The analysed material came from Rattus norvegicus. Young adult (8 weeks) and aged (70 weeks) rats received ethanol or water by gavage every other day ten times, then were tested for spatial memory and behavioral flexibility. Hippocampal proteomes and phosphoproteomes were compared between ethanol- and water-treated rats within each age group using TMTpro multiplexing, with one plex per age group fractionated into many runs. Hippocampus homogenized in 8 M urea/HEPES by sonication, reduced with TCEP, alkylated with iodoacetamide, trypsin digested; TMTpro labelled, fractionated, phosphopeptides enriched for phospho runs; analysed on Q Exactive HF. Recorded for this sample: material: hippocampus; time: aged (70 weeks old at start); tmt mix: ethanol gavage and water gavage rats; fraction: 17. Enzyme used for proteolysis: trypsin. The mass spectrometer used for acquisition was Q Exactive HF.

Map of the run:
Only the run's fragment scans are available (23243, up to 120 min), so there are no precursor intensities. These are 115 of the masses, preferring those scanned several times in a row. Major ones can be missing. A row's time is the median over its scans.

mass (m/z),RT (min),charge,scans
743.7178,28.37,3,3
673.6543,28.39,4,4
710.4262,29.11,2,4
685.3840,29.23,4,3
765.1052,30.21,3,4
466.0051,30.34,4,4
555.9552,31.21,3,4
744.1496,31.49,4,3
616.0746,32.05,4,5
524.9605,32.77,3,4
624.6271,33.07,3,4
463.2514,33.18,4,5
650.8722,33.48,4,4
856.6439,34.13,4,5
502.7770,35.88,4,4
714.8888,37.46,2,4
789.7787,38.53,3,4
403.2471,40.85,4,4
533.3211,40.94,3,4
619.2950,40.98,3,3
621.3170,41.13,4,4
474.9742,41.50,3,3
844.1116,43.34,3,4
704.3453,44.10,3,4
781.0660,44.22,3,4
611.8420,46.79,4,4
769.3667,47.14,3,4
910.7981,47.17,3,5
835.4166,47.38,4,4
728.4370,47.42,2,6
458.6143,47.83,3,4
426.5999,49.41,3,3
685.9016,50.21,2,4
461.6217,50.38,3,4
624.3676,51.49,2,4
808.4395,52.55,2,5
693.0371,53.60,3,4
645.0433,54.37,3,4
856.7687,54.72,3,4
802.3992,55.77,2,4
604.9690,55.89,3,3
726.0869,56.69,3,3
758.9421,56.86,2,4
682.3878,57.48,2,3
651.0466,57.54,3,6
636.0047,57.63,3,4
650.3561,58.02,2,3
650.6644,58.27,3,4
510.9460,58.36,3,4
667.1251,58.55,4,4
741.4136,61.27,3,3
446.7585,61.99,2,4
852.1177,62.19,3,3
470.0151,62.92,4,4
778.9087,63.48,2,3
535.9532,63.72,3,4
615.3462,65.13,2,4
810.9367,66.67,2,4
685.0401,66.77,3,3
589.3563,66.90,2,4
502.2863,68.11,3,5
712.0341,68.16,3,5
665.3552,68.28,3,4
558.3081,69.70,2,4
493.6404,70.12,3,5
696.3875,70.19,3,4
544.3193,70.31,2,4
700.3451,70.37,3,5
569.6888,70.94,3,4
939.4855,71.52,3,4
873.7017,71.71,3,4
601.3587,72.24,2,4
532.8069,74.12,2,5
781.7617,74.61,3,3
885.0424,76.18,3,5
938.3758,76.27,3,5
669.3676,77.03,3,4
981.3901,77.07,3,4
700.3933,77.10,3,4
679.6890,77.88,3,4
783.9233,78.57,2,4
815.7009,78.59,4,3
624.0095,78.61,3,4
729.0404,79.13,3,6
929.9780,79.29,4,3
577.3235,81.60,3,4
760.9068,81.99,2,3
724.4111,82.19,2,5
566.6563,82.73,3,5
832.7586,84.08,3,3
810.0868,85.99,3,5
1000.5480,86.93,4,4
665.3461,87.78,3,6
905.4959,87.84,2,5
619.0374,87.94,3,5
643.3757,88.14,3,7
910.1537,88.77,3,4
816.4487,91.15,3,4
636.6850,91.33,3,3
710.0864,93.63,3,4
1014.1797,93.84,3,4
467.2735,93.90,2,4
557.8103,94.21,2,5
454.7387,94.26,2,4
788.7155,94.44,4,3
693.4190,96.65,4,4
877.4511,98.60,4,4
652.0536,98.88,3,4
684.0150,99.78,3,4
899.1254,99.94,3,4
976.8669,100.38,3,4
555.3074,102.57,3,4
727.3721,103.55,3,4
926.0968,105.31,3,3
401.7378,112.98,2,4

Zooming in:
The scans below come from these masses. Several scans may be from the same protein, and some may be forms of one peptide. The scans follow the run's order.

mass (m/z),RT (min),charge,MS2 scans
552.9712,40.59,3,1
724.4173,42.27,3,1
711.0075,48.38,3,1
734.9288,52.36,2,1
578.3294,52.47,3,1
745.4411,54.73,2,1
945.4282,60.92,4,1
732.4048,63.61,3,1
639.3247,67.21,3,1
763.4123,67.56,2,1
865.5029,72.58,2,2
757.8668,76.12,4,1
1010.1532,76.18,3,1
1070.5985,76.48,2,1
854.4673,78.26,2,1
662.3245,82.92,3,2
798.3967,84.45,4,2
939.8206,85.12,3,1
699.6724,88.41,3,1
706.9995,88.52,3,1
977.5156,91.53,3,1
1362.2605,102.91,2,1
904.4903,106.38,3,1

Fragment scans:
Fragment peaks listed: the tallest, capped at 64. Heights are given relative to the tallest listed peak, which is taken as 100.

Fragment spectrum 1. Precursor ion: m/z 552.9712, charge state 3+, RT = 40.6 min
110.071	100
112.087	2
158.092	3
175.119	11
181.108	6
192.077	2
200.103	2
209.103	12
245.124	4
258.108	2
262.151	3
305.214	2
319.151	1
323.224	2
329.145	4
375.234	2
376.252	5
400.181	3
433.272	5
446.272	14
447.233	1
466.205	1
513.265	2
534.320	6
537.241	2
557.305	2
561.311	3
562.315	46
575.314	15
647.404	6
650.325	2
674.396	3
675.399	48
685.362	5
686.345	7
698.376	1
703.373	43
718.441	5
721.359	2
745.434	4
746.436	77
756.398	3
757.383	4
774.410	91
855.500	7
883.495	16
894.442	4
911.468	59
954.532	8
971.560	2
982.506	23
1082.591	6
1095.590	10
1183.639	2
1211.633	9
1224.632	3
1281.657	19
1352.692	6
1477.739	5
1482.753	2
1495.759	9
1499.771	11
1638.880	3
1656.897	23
Matches:
- (+304.21)-AGELAHAQEALSR | 99%
Peak annotations: 110.07: immonium H, 774.41: y7, 746.44: b5, 911.47: y8, 675.40: b4, 562.32: b3, 703.37: y6, 982.51: y9, 1656.90: precursor, 1281.66: y12, 883.50: b6, 575.31: y5, 446.27: y4, 209.10: int(AH), 175.12: y1, 1095.59: y10, 1211.63: b9, 954.53: b7, 686.35: y6-NH3, 855.50: a6, 647.40: a4, 181.11: int(AH-CO), 534.32: a3, 1082.59: b8, 718.44: a5, 433.27: b2, 685.36: y6-H2O, 376.25: b1, 894.44: y8-NH3, 757.38: y7-NH3, 329.15: int(AQE), 245.12: y2-NH3, 158.09: y1-NH3, 400.18: int(AQEA), 1224.63: y11, 262.15: y2, 756.40: y7-H2O, 375.23: y3, 200.10: int(AQ), 557.31: y5-H2O, 305.21: tag ion, 1183.64: a9, 112.09: immonium R-NH3, 258.11: int(QE), 447.23: y8-H2O(2+), 698.38: b11(2+), 466.21: int(HAQE)

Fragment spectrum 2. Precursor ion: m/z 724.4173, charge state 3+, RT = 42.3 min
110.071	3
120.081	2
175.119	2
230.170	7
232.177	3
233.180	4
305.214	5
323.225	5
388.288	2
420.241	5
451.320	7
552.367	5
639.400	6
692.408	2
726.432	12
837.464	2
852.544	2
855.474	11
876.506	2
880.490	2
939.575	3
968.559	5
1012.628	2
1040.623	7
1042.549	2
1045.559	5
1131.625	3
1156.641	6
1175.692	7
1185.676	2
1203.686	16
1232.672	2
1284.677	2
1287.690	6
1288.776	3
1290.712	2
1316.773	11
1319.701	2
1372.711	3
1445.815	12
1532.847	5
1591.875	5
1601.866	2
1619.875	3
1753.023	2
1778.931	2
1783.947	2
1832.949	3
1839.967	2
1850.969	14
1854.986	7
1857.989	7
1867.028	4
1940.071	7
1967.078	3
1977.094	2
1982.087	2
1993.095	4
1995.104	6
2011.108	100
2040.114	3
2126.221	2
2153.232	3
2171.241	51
Matches:
- (+304.21)-DK(+304.21)STYIESSTK(+304.21) | 99%
Peak annotations: 2171.24: precursor, 1203.69: b5, 1445.82: b7, 726.43: y4, 855.47: y5, 1316.77: b6, 451.32: y1, 1175.69: a5, 1040.62: b4, 639.40: y3, 420.24: b1, 968.56: y6, 1591.88: a9, 552.37: y2, 1532.85: b8, 305.21: tag ion, 1131.63: y7, 1288.78: a6, 1619.88: b9, 939.58: b3, 1601.87: b9-H2O, 837.46: y5-H2O, 1319.70: y9, 1185.68: b5-H2O, 876.51: y10(2+), 852.54: b2, 1012.63: a4, 1232.67: y8

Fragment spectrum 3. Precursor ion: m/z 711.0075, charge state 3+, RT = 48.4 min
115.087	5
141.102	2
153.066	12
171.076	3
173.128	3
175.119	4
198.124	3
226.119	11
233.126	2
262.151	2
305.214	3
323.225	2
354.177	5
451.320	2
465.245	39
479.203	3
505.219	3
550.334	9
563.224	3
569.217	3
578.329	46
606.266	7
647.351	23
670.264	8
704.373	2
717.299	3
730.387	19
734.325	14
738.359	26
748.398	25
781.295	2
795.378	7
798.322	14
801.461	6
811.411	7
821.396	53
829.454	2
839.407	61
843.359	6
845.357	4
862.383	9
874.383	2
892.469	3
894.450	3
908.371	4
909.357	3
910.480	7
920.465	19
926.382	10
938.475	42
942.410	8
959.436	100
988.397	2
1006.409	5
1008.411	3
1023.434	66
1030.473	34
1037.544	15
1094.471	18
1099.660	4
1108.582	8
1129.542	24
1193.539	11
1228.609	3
Matches:
- (+304.21)-C(+57.02)IC(+57.02)TVVAPQQTM(+15.99)C(+57.02)SR | 99%
Peak annotations: 959.44: y8-CH4SO, 1023.43: y8, 839.41: b4, 821.40: b4-H2O, 578.33: b2, 938.48: b5, 465.25: b1, 1030.47: y9-CH4SO, 738.36: b3, 1129.54: y10-CH4SO, 920.47: b5-H2O, 1094.47: y9, 1037.54: b6, 798.32: y6, 734.33: y6-CH4SO, 1193.54: y10, 226.12: int(PQ), 926.38: y7, 862.38: y7-CH4SO, 550.33: a2, 670.26: y5, 1108.58: b7, 811.41: a4, 910.48: a5, 606.27: y5-CH4SO, 1006.41: y8-NH3, 354.18: int(PQQ), 175.12: y1, 908.37: y7-H2O, 198.12: int(PQ-CO), 909.36: y7-NH3, 505.22: y4-CH4SO, 569.22: y4, 1228.61: y11-CH4SO, 305.21: tag ion, 262.15: y2, 781.30: y6-NH3

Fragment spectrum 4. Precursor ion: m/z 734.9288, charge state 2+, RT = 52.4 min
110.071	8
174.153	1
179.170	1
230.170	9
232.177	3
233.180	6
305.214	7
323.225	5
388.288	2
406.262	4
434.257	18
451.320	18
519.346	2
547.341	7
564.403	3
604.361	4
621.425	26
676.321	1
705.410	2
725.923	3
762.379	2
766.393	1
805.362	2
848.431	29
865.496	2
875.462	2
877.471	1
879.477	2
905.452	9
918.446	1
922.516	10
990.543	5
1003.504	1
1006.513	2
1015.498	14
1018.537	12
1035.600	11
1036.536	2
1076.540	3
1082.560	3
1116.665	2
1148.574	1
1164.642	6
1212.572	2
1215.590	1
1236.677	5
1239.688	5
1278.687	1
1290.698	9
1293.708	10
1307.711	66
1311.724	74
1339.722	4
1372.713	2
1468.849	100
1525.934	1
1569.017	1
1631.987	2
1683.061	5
Matches:
- (+304.21)-ELGEDGLK(+304.21) | 99%
Peak annotations: 1468.85: precursor, 848.43: b5, 621.43: y3, 434.26: b1, 451.32: y1, 1018.54: b7, 1035.60: y7, 922.52: y6, 905.45: b6, 547.34: b2, 305.21: tag ion, 990.54: a7, 406.26: a1, 604.36: b3, 725.92: precursor-H2O(2+), 564.40: y2, 865.50: y5, 519.35: a2

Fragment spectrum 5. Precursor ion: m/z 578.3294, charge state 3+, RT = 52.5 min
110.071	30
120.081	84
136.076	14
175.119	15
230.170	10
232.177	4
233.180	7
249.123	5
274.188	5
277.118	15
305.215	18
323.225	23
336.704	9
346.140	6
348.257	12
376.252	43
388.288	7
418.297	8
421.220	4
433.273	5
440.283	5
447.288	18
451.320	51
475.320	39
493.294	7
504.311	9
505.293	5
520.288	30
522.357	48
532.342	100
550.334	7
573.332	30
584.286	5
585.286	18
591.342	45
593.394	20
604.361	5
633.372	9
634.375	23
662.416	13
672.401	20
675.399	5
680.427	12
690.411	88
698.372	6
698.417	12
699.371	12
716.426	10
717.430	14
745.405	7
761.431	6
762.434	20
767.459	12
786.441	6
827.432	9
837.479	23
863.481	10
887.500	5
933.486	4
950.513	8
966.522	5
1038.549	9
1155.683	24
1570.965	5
Matches:
- (+304.21)-AGASVFESSAAK(+304.21) | 99%
Peak annotations: 690.41: b5, 120.08: immonium F, 451.32: y1, 522.36: y2, 591.34: b4, 376.25: b1, 573.33: b4-H2O, 837.48: b6, 672.40: b5-H2O, 593.39: y3, 305.22: tag ion, 277.12: int(FE), 662.42: y4-H2O, 680.43: y4, 348.26: a1, 767.46: y5, 504.31: b3, 966.52: b7, 433.27: b2, 249.12: int(FE-CO)

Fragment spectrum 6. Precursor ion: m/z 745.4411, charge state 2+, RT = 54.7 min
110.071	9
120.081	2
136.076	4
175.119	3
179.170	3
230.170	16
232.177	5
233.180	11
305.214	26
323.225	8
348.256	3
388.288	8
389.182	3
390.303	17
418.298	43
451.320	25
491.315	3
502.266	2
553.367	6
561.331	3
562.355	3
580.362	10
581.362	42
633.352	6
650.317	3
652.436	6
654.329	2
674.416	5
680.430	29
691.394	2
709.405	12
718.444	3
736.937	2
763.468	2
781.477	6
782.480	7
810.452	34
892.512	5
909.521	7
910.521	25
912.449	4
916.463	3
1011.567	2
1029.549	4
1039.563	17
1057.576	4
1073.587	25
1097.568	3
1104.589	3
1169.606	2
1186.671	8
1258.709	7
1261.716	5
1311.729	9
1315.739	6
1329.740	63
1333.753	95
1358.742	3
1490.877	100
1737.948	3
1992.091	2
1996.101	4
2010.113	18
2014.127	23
Matches:
- (+304.21)-LYVTEEK(+304.21) | 99%
Peak annotations: 418.30: b1, 581.36: b2, 810.45: y4, 680.43: b3, 305.21: tag ion, 451.32: y1, 910.52: b5, 1039.56: b6, 390.30: a1, 709.41: y3, 580.36: y2, 909.52: y5, 652.44: a3, 781.48: b4, 553.37: a2, 892.51: b5-H2O, 136.08: immonium Y, 562.36: y2-H2O, 763.47: b4-H2O, 1011.57: a6, 691.39: y3-H2O

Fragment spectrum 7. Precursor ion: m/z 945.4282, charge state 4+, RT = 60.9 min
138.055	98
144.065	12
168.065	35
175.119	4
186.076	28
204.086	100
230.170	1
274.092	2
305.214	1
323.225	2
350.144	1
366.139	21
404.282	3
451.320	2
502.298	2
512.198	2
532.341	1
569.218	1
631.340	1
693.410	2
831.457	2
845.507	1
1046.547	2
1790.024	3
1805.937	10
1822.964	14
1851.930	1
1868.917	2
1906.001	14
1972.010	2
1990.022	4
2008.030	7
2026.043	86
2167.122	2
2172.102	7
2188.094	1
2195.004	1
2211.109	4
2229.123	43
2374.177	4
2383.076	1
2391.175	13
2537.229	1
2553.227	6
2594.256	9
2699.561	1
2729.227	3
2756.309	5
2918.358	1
Matches:
- (+304.21)-VQNMSQSIEVLDR with an N-glycan of about 1956 Da, composition not settled | 90%
Peak annotations: 204.09: HexNAc, 138.06: HexNAc fragment, 2026.04: Y1, 2229.12: Y2, 168.07: HexNAc-2H2O, 186.08: HexNAc-H2O, 366.14: HexHexNAc, 1822.96: Y0, 2391.18: Y3, 144.07: HexNAc fragment, 2172.10: Y1+Fuc, 2553.23: Y4, 175.12: y1, 404.28: b1, 1046.55: y9, 512.20: HexHexNAcFuc, 831.46: y7, 502.30: y4, 631.34: y5, 532.34: b2, 305.21: tag ion

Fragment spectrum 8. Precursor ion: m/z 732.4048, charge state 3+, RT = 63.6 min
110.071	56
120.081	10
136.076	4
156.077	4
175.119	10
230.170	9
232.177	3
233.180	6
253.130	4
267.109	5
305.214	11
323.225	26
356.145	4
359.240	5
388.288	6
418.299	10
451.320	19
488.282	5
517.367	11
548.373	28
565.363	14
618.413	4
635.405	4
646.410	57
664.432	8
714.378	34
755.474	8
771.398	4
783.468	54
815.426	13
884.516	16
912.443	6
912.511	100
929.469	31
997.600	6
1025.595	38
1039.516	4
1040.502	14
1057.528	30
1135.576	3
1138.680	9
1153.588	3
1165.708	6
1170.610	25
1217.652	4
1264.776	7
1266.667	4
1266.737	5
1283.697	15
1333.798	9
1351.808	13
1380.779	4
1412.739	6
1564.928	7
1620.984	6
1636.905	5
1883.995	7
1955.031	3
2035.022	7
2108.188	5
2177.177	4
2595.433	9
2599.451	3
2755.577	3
Matches:
- (+304.21)-LVEHELLQNTPEEIAR | 99%
Peak annotations: 912.51: b5, 646.41: b3, 110.07: immonium H, 783.47: b4, 1025.60: b6, 714.38: y6, 929.47: y8, 1057.53: y9, 1170.61: y10, 884.52: a5, 1283.70: y11, 1040.50: y9-NH3, 815.43: y7, 305.21: tag ion, 517.37: b2, 175.12: y1, 418.30: b1, 1138.68: b7, 755.47: a4, 997.60: a6, 1412.74: y12, 912.44: y8-NH3, 267.11: int(EH), 488.28: y4, 1266.74: b8, 359.24: y3, 618.41: a3, 1039.52: y9-H2O, 356.15: int(PEE), 1266.67: y11-NH3, 1380.78: b9, 1153.59: y10-NH3

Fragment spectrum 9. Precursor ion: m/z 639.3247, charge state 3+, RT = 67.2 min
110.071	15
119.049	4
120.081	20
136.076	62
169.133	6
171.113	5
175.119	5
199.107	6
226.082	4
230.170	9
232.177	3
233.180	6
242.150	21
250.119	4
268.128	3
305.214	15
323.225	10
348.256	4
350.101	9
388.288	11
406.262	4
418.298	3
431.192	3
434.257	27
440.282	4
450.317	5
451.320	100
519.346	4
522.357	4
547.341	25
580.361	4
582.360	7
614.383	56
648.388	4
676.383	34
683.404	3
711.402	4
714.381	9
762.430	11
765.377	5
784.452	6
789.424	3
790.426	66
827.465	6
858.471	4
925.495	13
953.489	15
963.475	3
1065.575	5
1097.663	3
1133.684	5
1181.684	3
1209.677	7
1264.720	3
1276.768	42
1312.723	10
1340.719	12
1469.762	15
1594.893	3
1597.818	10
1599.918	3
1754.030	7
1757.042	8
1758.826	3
Matches:
- (+304.21)-EIENYPTC(+47.98)YK(+304.21) | 90%
Peak annotations: 451.32: y1, 790.43: b4, 136.08: immonium Y, 614.38: y2, 676.38: b3, 434.26: b1, 547.34: b2, 953.49: b5, 305.21: tag ion, 925.50: a5, 762.43: a4, 350.10: int(PTC(+47.98)), 199.11: int(PT), 171.11: int(PT-CO), 765.38: y3, 519.35: a2, 648.39: a3, 406.26: a1, 963.48: y5

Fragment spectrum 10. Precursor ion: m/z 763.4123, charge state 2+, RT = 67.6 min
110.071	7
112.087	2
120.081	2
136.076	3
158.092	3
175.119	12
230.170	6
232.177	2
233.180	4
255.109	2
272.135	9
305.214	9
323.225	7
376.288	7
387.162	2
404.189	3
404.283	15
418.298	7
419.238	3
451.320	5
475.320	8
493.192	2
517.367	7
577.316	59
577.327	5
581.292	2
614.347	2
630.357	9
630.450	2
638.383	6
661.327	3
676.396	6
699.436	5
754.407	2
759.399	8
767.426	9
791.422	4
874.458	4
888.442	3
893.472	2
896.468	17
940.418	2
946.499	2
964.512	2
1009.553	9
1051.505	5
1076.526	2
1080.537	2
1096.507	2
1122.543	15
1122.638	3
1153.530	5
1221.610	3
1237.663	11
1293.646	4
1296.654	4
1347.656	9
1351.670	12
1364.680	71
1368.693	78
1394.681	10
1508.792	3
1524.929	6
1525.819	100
Matches:
- (+304.21)-VAYEELLDNR | 99%
Peak annotations: 1525.82: precursor, 896.47: b5, 1122.54: y9, 404.28: b1, 175.12: y1, 1237.66: b8, 1009.55: b6, 272.14: y2-NH3, 305.21: tag ion, 630.36: y5, 767.43: b4, 475.32: b2, 759.40: y6, 376.29: a1, 638.38: b3, 1051.51: y8, 136.08: immonium Y, 888.44: y7, 404.19: y3, 1122.64: b7, 158.09: y1-NH3, 387.16: y3-NH3, 112.09: immonium R-NH3, 754.41: precursor-H2O(2+), 493.19: int(AYEE)

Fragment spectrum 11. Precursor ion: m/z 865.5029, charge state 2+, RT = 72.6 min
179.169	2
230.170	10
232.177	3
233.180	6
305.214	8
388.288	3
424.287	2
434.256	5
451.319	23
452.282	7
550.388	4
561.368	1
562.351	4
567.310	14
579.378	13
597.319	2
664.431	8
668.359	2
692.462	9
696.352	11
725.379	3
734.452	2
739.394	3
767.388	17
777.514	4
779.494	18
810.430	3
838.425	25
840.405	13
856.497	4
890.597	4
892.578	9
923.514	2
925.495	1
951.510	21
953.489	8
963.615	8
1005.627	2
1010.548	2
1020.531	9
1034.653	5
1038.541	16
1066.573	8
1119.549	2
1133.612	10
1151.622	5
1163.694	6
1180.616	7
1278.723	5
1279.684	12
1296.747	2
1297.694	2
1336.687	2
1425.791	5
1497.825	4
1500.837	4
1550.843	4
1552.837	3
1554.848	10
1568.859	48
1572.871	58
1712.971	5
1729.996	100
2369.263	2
Matches:
- (+304.21)-FDEAALSIQK(+304.21) | 99%
Peak annotations: 1730.00: precursor, 838.43: b5, 451.32: y1, 951.51: b6, 779.49: y4, 767.39: b4, 1038.54: b7, 567.31: b2, 579.38: y2, 1279.68: b9, 696.35: b3, 1133.61: b8-H2O, 892.58: y5, 1020.53: b7-H2O, 692.46: y3, 305.21: tag ion, 963.62: y6, 452.28: b1, 1163.69: y8, 1034.65: y7, 1151.62: b8, 1278.72: y9, 856.50: precursor-H2O(2+), 562.35: y2-NH3, 810.43: a5, 739.39: a4, 668.36: a3, 424.29: a1, 923.51: a6, 1010.55: a7, 561.37: y2-H2O

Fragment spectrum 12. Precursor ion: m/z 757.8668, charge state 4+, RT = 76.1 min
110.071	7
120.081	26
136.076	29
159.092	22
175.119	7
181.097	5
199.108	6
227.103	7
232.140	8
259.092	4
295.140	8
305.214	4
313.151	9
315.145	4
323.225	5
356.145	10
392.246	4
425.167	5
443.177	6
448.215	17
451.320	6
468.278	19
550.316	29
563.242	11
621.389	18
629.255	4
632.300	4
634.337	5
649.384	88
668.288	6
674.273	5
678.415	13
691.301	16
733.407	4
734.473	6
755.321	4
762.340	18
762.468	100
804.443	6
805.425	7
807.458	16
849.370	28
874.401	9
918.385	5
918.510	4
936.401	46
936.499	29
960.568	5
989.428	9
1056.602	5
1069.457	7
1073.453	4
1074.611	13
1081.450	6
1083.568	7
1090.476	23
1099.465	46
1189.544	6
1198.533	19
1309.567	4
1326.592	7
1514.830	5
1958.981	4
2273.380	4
Matches:
- (+304.21)-STGVLPTNPEESWQVYSSAQDSEGR | 99%
Peak annotations: 762.47: b5, 649.38: b4, 936.40: y9, 1099.47: y10, 550.32: b3, 136.08: immonium Y, 849.37: y8, 159.09: immonium W, 1198.53: y11, 762.34: y7, 621.39: a4, 448.22: y4, 691.30: y6, 1074.61: b8, 563.24: y5, 356.15: int(PEE), 313.15: int(PTN), 295.14: int(PTN-H2O), 232.14: y2, 1326.59: y12, 227.10: int(PE), 175.12: y1, 1081.45: y10-H2O, 734.47: a5, 668.29: int(PTNPEE), 199.11: int(PT), 443.18: int(PEES), 1056.60: b8-H2O, 918.39: y9-H2O, 960.57: b7, 674.27: y6-NH3, 181.10: y3(2+), 259.09: int(EE), 305.21: tag ion, 315.15: int(WQ), 392.25: b1, 1309.57: y12-NH3, 629.26: int(PEESW)

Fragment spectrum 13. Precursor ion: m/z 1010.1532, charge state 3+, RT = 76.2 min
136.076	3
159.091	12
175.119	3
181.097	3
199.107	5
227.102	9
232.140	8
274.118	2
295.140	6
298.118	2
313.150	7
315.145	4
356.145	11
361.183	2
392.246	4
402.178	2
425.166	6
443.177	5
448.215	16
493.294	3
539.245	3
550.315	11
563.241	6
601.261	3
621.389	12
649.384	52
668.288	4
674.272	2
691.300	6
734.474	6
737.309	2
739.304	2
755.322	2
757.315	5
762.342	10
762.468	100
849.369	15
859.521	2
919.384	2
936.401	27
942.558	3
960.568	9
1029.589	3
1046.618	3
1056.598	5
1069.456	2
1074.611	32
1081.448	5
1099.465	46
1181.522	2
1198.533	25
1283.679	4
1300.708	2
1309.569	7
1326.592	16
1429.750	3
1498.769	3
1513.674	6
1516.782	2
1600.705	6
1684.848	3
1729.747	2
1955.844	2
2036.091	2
Same neutral mass as scan 12, at another charge and at about the same time. Shared peaks include that scan's y5, y6, y7, y8, y9, y10, y11 and y12.
Matches:
- (+304.21)-STGVLPTNPEESWQVYSSAQDSEGR | 99%
Peak annotations: 762.47: b5, 649.38: b4, 1099.47: y10, 1074.61: b8, 936.40: y9, 1198.53: y11, 1326.59: y12, 448.22: y4, 849.37: y8, 159.09: immonium W, 621.39: a4, 356.15: int(PEE), 550.32: b3, 762.34: y7, 960.57: b7, 227.10: int(PE), 232.14: y2, 1309.57: y12-NH3, 313.15: int(PTN), 563.24: y5, 295.14: int(PTN-H2O), 734.47: a5, 691.30: y6, 443.18: int(PEES), 1056.60: b8-H2O, 199.11: int(PT), 1081.45: y10-H2O, 757.32: int(PEESWQ), 392.25: b1, 668.29: int(PTNPEE), 315.15: int(WQ), 1283.68: b10-NH3, 1046.62: a8, 175.12: y1, 539.25: int(PTNPE), 1684.85: b13-H2O, 942.56: b7-H2O, 1498.77: b12-H2O, 181.10: y3(2+), 493.29: b2, 1429.75: b11, 136.08: immonium Y, 1516.78: b12, 859.52: b6, 1300.71: b10, 361.18: y3, 674.27: y6-NH3, 402.18: int(SWQ), 274.12: int(SW)

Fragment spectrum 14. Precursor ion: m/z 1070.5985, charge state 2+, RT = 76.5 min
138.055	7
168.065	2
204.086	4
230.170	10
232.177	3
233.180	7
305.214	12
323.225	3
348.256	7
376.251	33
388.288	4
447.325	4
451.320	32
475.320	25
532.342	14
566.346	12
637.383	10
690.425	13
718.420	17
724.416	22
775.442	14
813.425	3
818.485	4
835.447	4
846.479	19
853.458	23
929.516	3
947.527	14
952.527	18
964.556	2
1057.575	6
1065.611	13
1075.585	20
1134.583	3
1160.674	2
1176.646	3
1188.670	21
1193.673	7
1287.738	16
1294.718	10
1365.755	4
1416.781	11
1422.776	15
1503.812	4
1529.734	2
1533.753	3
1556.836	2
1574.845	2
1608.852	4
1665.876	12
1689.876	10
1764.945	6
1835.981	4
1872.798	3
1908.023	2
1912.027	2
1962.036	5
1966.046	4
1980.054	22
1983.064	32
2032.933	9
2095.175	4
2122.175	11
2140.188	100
Matches:
- (+304.21)-AVGWGATQLVESADK(+304.21) | 99%
Peak annotations: 2140.19: precursor, 376.25: b1, 451.32: y1, 475.32: b2, 853.46: y5, 724.42: y4, 1188.67: b9, 1075.59: b8, 846.48: b6, 952.53: y6, 718.42: b4, 1287.74: b10, 1422.78: y11, 532.34: b3, 775.44: b5, 947.53: b7, 1065.61: y7, 690.43: a4, 305.21: tag ion, 566.35: y2, 1665.88: y13, 1416.78: b11, 1689.88: b14, 1294.72: y9, 637.38: y3, 348.26: a1, 1193.67: y8, 1764.95: y14, 1057.58: b8-H2O, 1365.76: y10, 835.45: y5-H2O, 1608.85: y12, 447.33: a2, 1503.81: b12, 818.49: a6, 1176.65: y8-NH3, 929.52: b7-H2O, 1160.67: a9, 1556.84: b13-H2O, 1574.85: b13

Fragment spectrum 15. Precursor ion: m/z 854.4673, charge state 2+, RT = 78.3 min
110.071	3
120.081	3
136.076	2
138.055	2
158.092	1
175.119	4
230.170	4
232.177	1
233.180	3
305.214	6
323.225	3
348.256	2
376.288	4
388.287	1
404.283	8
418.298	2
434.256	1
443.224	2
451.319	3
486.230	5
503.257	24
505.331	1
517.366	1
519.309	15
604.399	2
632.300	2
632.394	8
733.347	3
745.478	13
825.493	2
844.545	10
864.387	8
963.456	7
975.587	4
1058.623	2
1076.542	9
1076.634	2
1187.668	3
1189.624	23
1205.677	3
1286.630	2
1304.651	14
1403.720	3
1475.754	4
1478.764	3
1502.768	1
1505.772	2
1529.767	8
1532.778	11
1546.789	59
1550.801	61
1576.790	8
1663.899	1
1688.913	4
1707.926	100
Matches:
- (+304.21)-VDILVMTEPSSGR | 99%
Peak annotations: 1707.93: precursor, 503.26: y5, 1189.62: y11, 519.31: b2, 1304.65: y12, 745.48: b4, 844.55: b5, 1076.54: y10, 864.39: y8, 404.28: b1, 632.39: b3, 963.46: y9, 305.21: tag ion, 486.23: y5-NH3, 175.12: y1, 376.29: a1, 975.59: b6, 733.35: y7, 1205.68: b8, 1187.67: b8-H2O, 1076.63: b7, 604.40: a3, 1286.63: y12-H2O, 632.30: y6, 1058.62: b7-H2O, 158.09: y1-NH3

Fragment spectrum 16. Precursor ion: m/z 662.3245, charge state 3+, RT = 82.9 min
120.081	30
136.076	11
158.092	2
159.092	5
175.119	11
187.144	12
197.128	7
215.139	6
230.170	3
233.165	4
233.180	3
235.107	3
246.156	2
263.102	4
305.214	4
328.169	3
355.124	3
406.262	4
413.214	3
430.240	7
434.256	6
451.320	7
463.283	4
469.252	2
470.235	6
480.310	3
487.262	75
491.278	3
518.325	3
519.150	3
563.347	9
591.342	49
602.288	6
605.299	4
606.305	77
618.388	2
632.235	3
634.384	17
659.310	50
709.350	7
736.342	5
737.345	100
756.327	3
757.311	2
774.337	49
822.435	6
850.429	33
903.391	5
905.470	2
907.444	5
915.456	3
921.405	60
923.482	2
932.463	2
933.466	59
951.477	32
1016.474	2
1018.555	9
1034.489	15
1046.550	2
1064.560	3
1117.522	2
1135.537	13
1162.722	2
Matches:
- (+304.21)-EGDMLTLFDGDGPSAR | 99%
Peak annotations: 737.35: b4, 606.31: b3, 487.26: y5, 921.41: y9, 933.47: b6-H2O, 659.31: y7, 774.34: y8, 850.43: b5, 951.48: b6, 120.08: immonium F, 1034.49: y10, 1135.54: y11, 187.14: int(LT-CO), 175.12: y1, 709.35: a4, 197.13: int(LT-H2O), 430.24: y4, 822.44: a5, 470.24: y5-NH3, 602.29: y6, 215.14: int(LT), 434.26: b1, 903.39: y9-H2O, 305.21: tag ion, 406.26: a1, 463.28: a2, 263.10: int(FD), 1064.56: b7, 756.33: y8-H2O, 413.21: y4-NH3, 235.11: int(FD-CO), 491.28: b2, 1046.55: b7-H2O, 923.48: a6, 246.16: y2, 757.31: y8-NH3, 1117.52: y11-H2O, 158.09: y1-NH3, 1016.47: y10-H2O, 469.25: y5-H2O

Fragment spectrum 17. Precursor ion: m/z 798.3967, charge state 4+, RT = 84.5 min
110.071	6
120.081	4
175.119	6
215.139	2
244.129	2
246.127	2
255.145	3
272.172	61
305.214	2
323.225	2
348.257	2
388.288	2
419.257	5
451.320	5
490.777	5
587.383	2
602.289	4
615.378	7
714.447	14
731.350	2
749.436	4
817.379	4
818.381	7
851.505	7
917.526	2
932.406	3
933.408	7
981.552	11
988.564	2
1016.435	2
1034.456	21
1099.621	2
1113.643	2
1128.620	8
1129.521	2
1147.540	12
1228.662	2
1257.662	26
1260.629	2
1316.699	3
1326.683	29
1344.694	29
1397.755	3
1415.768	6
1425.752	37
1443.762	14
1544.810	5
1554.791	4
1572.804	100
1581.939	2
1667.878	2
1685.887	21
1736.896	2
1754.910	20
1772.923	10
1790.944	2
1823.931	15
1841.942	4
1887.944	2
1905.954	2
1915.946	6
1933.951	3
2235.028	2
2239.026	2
Matches:
- (+304.21)-NPVVHEFESVELSC(+57.02)IITDSQTNDPR | 90%
Peak annotations: 272.17: y2, 714.45: b4, 851.51: b5, 615.38: b3, 175.12: y1, 110.07: immonium H, 419.26: b1, 490.78: b6(2+), 120.08: immonium F, 602.29: y5, 817.38: y7, 932.41: y8, 255.15: y2-NH3, 305.21: tag ion, 1129.52: y10-NH3, 1016.44: y9-NH3, 587.38: a3

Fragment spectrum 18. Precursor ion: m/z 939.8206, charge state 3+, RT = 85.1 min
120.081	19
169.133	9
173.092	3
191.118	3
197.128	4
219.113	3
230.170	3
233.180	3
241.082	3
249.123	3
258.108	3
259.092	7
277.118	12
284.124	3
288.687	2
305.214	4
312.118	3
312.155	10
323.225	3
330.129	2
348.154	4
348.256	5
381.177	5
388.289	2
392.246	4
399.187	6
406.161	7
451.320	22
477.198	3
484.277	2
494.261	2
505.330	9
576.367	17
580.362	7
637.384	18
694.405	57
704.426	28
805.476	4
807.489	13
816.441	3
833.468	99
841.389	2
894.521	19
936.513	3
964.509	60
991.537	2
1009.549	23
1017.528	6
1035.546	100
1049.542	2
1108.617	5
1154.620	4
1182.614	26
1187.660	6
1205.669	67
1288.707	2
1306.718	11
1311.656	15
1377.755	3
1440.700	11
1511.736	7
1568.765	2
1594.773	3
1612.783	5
Matches:
- (+304.21)-SLAQEMAFEEATPVDSLGGEK(+304.21) | 99%
Peak annotations: 1035.55: b7, 833.47: b5, 1205.67: y9, 964.51: b6, 694.41: y4, 704.43: b4, 1182.61: b8, 1009.55: y7, 451.32: y1, 120.08: immonium F, 894.52: y6, 637.38: y3, 576.37: b3, 1311.66: b9, 807.49: y5, 277.12: int(FE), 1306.72: y10, 1440.70: b10, 312.16: int(PVD), 505.33: b2, 169.13: int(PV-CO), 1511.74: b11, 406.16: int(FEE), 259.09: int(EE), 580.36: y2, 1187.66: y9-H2O, 399.19: int(EATP), 1017.53: b7-H2O, 1612.78: b12, 1108.62: y8, 392.25: b1, 305.21: tag ion, 805.48: a5, 197.13: int(PV), 1154.62: a8, 348.15: int(AFE), 1594.77: b12-H2O, 936.51: a6, 1377.76: y11, 249.12: int(FE-CO), 191.12: int(AF-CO), 219.11: int(AF), 258.11: int(QE), 241.08: int(EE-H2O), 477.20: int(AFEE), 312.12: int(EEA-H2O), 173.09: int(AT), 816.44: b5-NH3, 330.13: int(EEA), 1288.71: y10-H2O, 991.54: y7-H2O

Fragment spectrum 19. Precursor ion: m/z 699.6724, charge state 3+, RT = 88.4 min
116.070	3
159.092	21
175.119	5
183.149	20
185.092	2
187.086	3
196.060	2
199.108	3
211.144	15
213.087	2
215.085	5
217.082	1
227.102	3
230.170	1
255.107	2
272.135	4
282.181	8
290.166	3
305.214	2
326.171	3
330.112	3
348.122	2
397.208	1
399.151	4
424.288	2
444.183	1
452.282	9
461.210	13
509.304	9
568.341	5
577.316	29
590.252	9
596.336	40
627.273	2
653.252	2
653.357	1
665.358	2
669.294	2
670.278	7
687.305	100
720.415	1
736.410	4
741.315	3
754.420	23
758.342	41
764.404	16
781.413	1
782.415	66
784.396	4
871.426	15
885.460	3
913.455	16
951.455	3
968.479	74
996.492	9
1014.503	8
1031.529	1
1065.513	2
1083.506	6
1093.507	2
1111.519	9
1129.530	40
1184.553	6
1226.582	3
Matches:
- (+304.21)-FGSWMTDPLAPEGDNR | 99%
Peak annotations: 687.31: y6, 968.48: y9, 782.42: b4, 758.34: y7, 596.34: b3, 1129.53: b7, 754.42: a4, 159.09: immonium W, 183.15: int(PL-CO), 764.40: b4-H2O, 913.46: b5, 871.43: y8, 211.14: int(PL), 461.21: y4, 1111.52: b7-H2O, 509.30: b2, 996.49: b6-H2O, 452.28: b1, 590.25: y5, 1014.50: b6, 282.18: int(PLA), 670.28: y6-NH3, 1083.51: y10, 1184.55: y11, 568.34: a3, 175.12: y1, 272.14: y2-NH3, 399.15: int(PEGD), 951.46: y9-NH3, 330.11: int(MTD-H2O), 885.46: a5, 326.17: int(DPL), 1226.58: b8, 741.32: y7-NH3, 199.11: int(PE-CO), 227.10: int(PE), 213.09: int(DP), 669.29: y6-H2O, 185.09: int(DP-CO), 305.21: tag ion, 424.29: a1, 348.12: int(MTD), 217.08: int(TD), 397.21: int(DPLA), 444.18: y4-NH3

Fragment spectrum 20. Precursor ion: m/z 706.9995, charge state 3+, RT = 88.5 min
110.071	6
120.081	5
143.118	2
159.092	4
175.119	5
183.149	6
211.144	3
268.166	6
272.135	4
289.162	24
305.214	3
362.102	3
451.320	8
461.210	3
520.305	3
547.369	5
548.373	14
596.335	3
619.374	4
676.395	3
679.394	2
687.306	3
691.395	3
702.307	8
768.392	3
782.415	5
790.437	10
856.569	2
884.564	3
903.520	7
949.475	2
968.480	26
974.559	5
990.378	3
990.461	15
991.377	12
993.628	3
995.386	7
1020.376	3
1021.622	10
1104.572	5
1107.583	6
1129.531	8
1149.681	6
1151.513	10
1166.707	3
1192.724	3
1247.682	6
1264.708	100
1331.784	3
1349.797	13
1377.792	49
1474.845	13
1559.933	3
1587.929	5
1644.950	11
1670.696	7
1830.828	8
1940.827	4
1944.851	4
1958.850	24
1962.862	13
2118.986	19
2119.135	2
Matches:
- (+304.21)-FGSWMTDPLAPEGDNR with a sodium ion in place of a proton (+21.982 Da); the site is not settled | 40%
Peak annotations: 968.48: y9, 289.16: y2, 2118.99: precursor, 1151.51: b7, 1830.83: b14, 175.12: y1, 120.08: immonium F, 782.42: b4, 272.14: y2-NH3, 159.09: immonium W, 596.34: b3, 687.31: y6, 305.21: tag ion, 461.21: y4

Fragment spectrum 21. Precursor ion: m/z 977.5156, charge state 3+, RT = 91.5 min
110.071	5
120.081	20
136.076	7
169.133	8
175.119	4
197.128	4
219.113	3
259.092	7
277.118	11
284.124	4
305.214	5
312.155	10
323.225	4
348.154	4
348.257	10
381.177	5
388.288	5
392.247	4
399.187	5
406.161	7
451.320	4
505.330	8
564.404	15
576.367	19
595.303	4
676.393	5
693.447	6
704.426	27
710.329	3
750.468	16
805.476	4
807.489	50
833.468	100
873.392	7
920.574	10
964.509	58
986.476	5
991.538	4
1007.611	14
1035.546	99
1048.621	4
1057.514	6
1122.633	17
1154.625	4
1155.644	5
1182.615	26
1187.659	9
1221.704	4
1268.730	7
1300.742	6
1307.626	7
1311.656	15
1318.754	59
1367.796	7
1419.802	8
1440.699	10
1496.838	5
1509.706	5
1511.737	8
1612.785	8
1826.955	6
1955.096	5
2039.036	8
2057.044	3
Relative to scan 18, this peptide measures about 113.09 Da heavier. Shared peaks include scan 18's b5, b6, b7, b8, b9, b10, b11 and b12. Shifted by that mass: that scan's y1 to 564.40 (y2 here), y2 to 693.45 (y3 here), y3 to 750.47 (y4 here), y4 to 807.49 (y5 here), y5 to 920.57 (y6 here).
Matches:
- (+304.21)-SLAQEMAFEEATPVDSLGGEK(+304.21)I | 99%
Peak annotations: 833.47: b5, 1035.55: b7, 1318.75: y10, 964.51: b6, 807.49: y5, 704.43: b4, 1182.62: b8, 120.08: immonium F, 576.37: b3, 1122.63: y8, 750.47: y4, 564.40: y2, 1311.66: b9, 1007.61: y7, 277.12: int(FE), 1440.70: b10, 920.57: y6, 312.16: int(PVD), 505.33: b2, 169.13: int(PV-CO), 1419.80: y11, 1511.74: b11, 1612.79: b12, 406.16: int(FEE), 259.09: int(EE), 1300.74: y10-H2O, 693.45: y3, 305.21: tag ion, 399.19: int(EATP), 676.39: int(GGEK(+304.21)), 197.13: int(PV), 1154.63: a8, 392.25: b1, 1221.70: y9, 805.48: a5, 348.15: int(AFE), 219.11: int(AF)

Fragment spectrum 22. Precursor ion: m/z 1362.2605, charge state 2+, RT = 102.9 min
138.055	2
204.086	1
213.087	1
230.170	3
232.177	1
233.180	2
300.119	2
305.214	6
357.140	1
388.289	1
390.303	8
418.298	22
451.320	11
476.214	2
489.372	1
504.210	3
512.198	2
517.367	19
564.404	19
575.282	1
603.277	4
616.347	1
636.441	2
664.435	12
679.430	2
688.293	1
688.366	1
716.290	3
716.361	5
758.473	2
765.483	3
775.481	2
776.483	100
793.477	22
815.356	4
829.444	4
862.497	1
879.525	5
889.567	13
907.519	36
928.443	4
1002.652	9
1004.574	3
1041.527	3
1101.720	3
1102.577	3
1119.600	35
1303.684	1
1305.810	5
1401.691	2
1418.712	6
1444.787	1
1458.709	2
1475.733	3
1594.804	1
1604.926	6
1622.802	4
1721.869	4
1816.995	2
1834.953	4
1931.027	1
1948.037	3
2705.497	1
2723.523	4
Matches:
- (+304.21)-IVFENPDPSDGFVLIPDLK(+304.21) | 99%
Peak annotations: 776.48: y4, 907.52: b5, 1119.60: b7, 418.30: b1, 793.48: b4, 517.37: b2, 564.40: y2, 889.57: y5, 664.44: b3, 451.32: y1, 1002.65: y6, 390.30: a1, 1604.93: y12, 1418.71: b10, 305.21: tag ion, 879.53: a5, 1305.81: y9, 2723.52: precursor, 603.28: int(PSDGFV), 1834.95: b14, 1721.87: b13, 1622.80: b12, 1475.73: b11, 1101.72: y7, 1004.57: b6, 1102.58: b7-NH3, 765.48: a4, 1948.04: b15, 504.21: int(PSDGF), 758.47: y4-H2O, 636.44: a3, 679.43: y3, 1817.00: y14, 512.20: int(PDPSD), 1401.69: b10-NH3, 300.12: int(DPS), 1458.71: b11-NH3, 489.37: a2, 357.14: int(PSDG), 1594.80: a12, 213.09: int(PD), 1303.68: b9, 1931.03: y15

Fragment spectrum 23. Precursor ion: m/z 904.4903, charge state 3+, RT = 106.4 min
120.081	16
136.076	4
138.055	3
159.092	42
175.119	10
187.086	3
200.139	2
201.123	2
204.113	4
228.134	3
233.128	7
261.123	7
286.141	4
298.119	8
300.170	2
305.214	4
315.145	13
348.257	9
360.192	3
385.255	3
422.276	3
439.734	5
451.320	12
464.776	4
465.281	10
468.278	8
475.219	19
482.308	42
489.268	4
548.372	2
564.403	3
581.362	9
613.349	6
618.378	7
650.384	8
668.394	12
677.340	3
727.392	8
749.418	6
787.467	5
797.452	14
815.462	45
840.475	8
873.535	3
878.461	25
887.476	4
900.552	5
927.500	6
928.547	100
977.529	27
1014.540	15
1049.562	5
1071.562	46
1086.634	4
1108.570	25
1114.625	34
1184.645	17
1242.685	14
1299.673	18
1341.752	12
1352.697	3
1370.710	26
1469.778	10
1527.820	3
Matches:
- (+304.21)-YISFLWQVADLGSSLNMPPLR | 99%
Peak annotations: 928.55: b5, 1071.56: y10, 815.46: b4, 159.09: immonium W, 482.31: y4, 1114.63: b6, 1370.71: y13, 1299.67: y12, 1184.65: y11, 120.08: immonium F, 1014.54: y9, 797.45: b4-H2O, 1242.69: b7, 315.15: int(WQ), 668.39: b3, 1341.75: b8, 175.12: y1, 1469.78: y14, 465.28: y4-NH3, 581.36: b2, 727.39: y6, 468.28: b1, 840.48: y7, 650.38: b3-H2O, 927.50: y8, 613.35: y5, 900.55: a5, 787.47: a4, 136.08: immonium Y, 1086.63: a6, 286.14: int(VAD), 305.21: tag ion, 1527.82: b10, 1352.70: y13-H2O, 228.13: int(QV), 385.26: y3, 677.34: y13-NH3(2+), 200.14: int(QV-CO), 201.12: int(IS), 300.17: int(LW)

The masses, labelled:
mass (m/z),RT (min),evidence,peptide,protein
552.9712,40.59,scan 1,(+304.21)-AGELAHAQEALSR,Hip1r
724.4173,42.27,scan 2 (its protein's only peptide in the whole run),(+304.21)-DK(+304.21)STYIESSTK(+304.21),Clptm1 (rests on one peptide)
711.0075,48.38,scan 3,(+304.21)-C(+57.02)IC(+57.02)TVVAPQQTM(+15.99)C(+57.02)SR,Olfm1
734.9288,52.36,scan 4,(+304.21)-ELGEDGLK(+304.21),Aldh1b1
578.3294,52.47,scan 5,(+304.21)-AGASVFESSAAK(+304.21),Vamp1
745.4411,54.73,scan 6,(+304.21)-LYVTEEK(+304.21),Mprip
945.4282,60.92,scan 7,"(+304.21)-VQNMSQSIEVLDR, glycosylated (about 1956 Da of glycan, composition uncertain)",Olfm1
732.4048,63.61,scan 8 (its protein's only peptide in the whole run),(+304.21)-LVEHELLQNTPEEIAR,Cyth2 (rests on one peptide)
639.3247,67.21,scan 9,(+304.21)-EIENYPTC(+47.98)YK(+304.21),Napg
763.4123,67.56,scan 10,(+304.21)-VAYEELLDNR,Sez6l2
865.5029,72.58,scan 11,(+304.21)-FDEAALSIQK(+304.21),Napg
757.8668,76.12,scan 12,(+304.21)-STGVLPTNPEESWQVYSSAQDSEGR,Olfm1
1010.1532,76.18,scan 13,(+304.21)-STGVLPTNPEESWQVYSSAQDSEGR,Olfm1
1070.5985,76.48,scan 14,(+304.21)-AVGWGATQLVESADK(+304.21),Hip1r
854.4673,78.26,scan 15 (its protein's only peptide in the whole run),(+304.21)-VDILVMTEPSSGR,Pitpnm3 (rests on one peptide)
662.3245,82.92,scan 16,(+304.21)-EGDMLTLFDGDGPSAR,Sez6l2
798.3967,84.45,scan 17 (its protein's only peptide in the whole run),(+304.21)-NPVVHEFESVELSC(+57.02)IITDSQTNDPR,Jam3 (rests on one peptide)
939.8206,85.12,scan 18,(+304.21)-SLAQEMAFEEATPVDSLGGEK(+304.21),Dickkopf-related protein 3 (Q9ES33)
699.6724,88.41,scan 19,(+304.21)-FGSWMTDPLAPEGDNR,Olfm1
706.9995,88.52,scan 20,(+304.21)-FGSWMTDPLAPEGDNR + a sodium ion in place of a proton (+21.982 Da) (site open) (only a guess),"Olfm1, if the peptide is right"
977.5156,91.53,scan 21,(+304.21)-SLAQEMAFEEATPVDSLGGEK(+304.21)I,Dickkopf-related protein 3 (Q9ES33)
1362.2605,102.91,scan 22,(+304.21)-IVFENPDPSDGFVLIPDLK(+304.21),Dcps
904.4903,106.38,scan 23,(+304.21)-YISFLWQVADLGSSLNMPPLR,Usp9x

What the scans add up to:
- Scans 1 and 14: 2 peptides of Huntingtin interacting protein 1 related (Hip1r, F1LML7). These scans cover residues 526-538 and 879-893 of its 1073 residues.
- Scans 3, 7, 12, 13 and 19: 4 peptides of Noelin (Olfm1, Q62609). These scans cover residues 48-87, 101-113 and 246-261 of its 485 residues. Scan 20 may belong here too.
- Scans 9 and 11: 2 peptides of Gamma-soluble NSF attachment protein (Napg, A6IXL2). These scans cover residues 170-179 and 186-195 of its 312 residues.
- Scans 10 and 16: 2 peptides of Seizure 6-like protein 2 (Sez6l2, A6I9J3). These scans cover residues 576-591 and 830-839 of its 923 residues.
- Scans 18 and 21: 2 peptides of Dickkopf-related protein 3 (Q9ES33). These scans cover residues 256-277 of its 277 residues.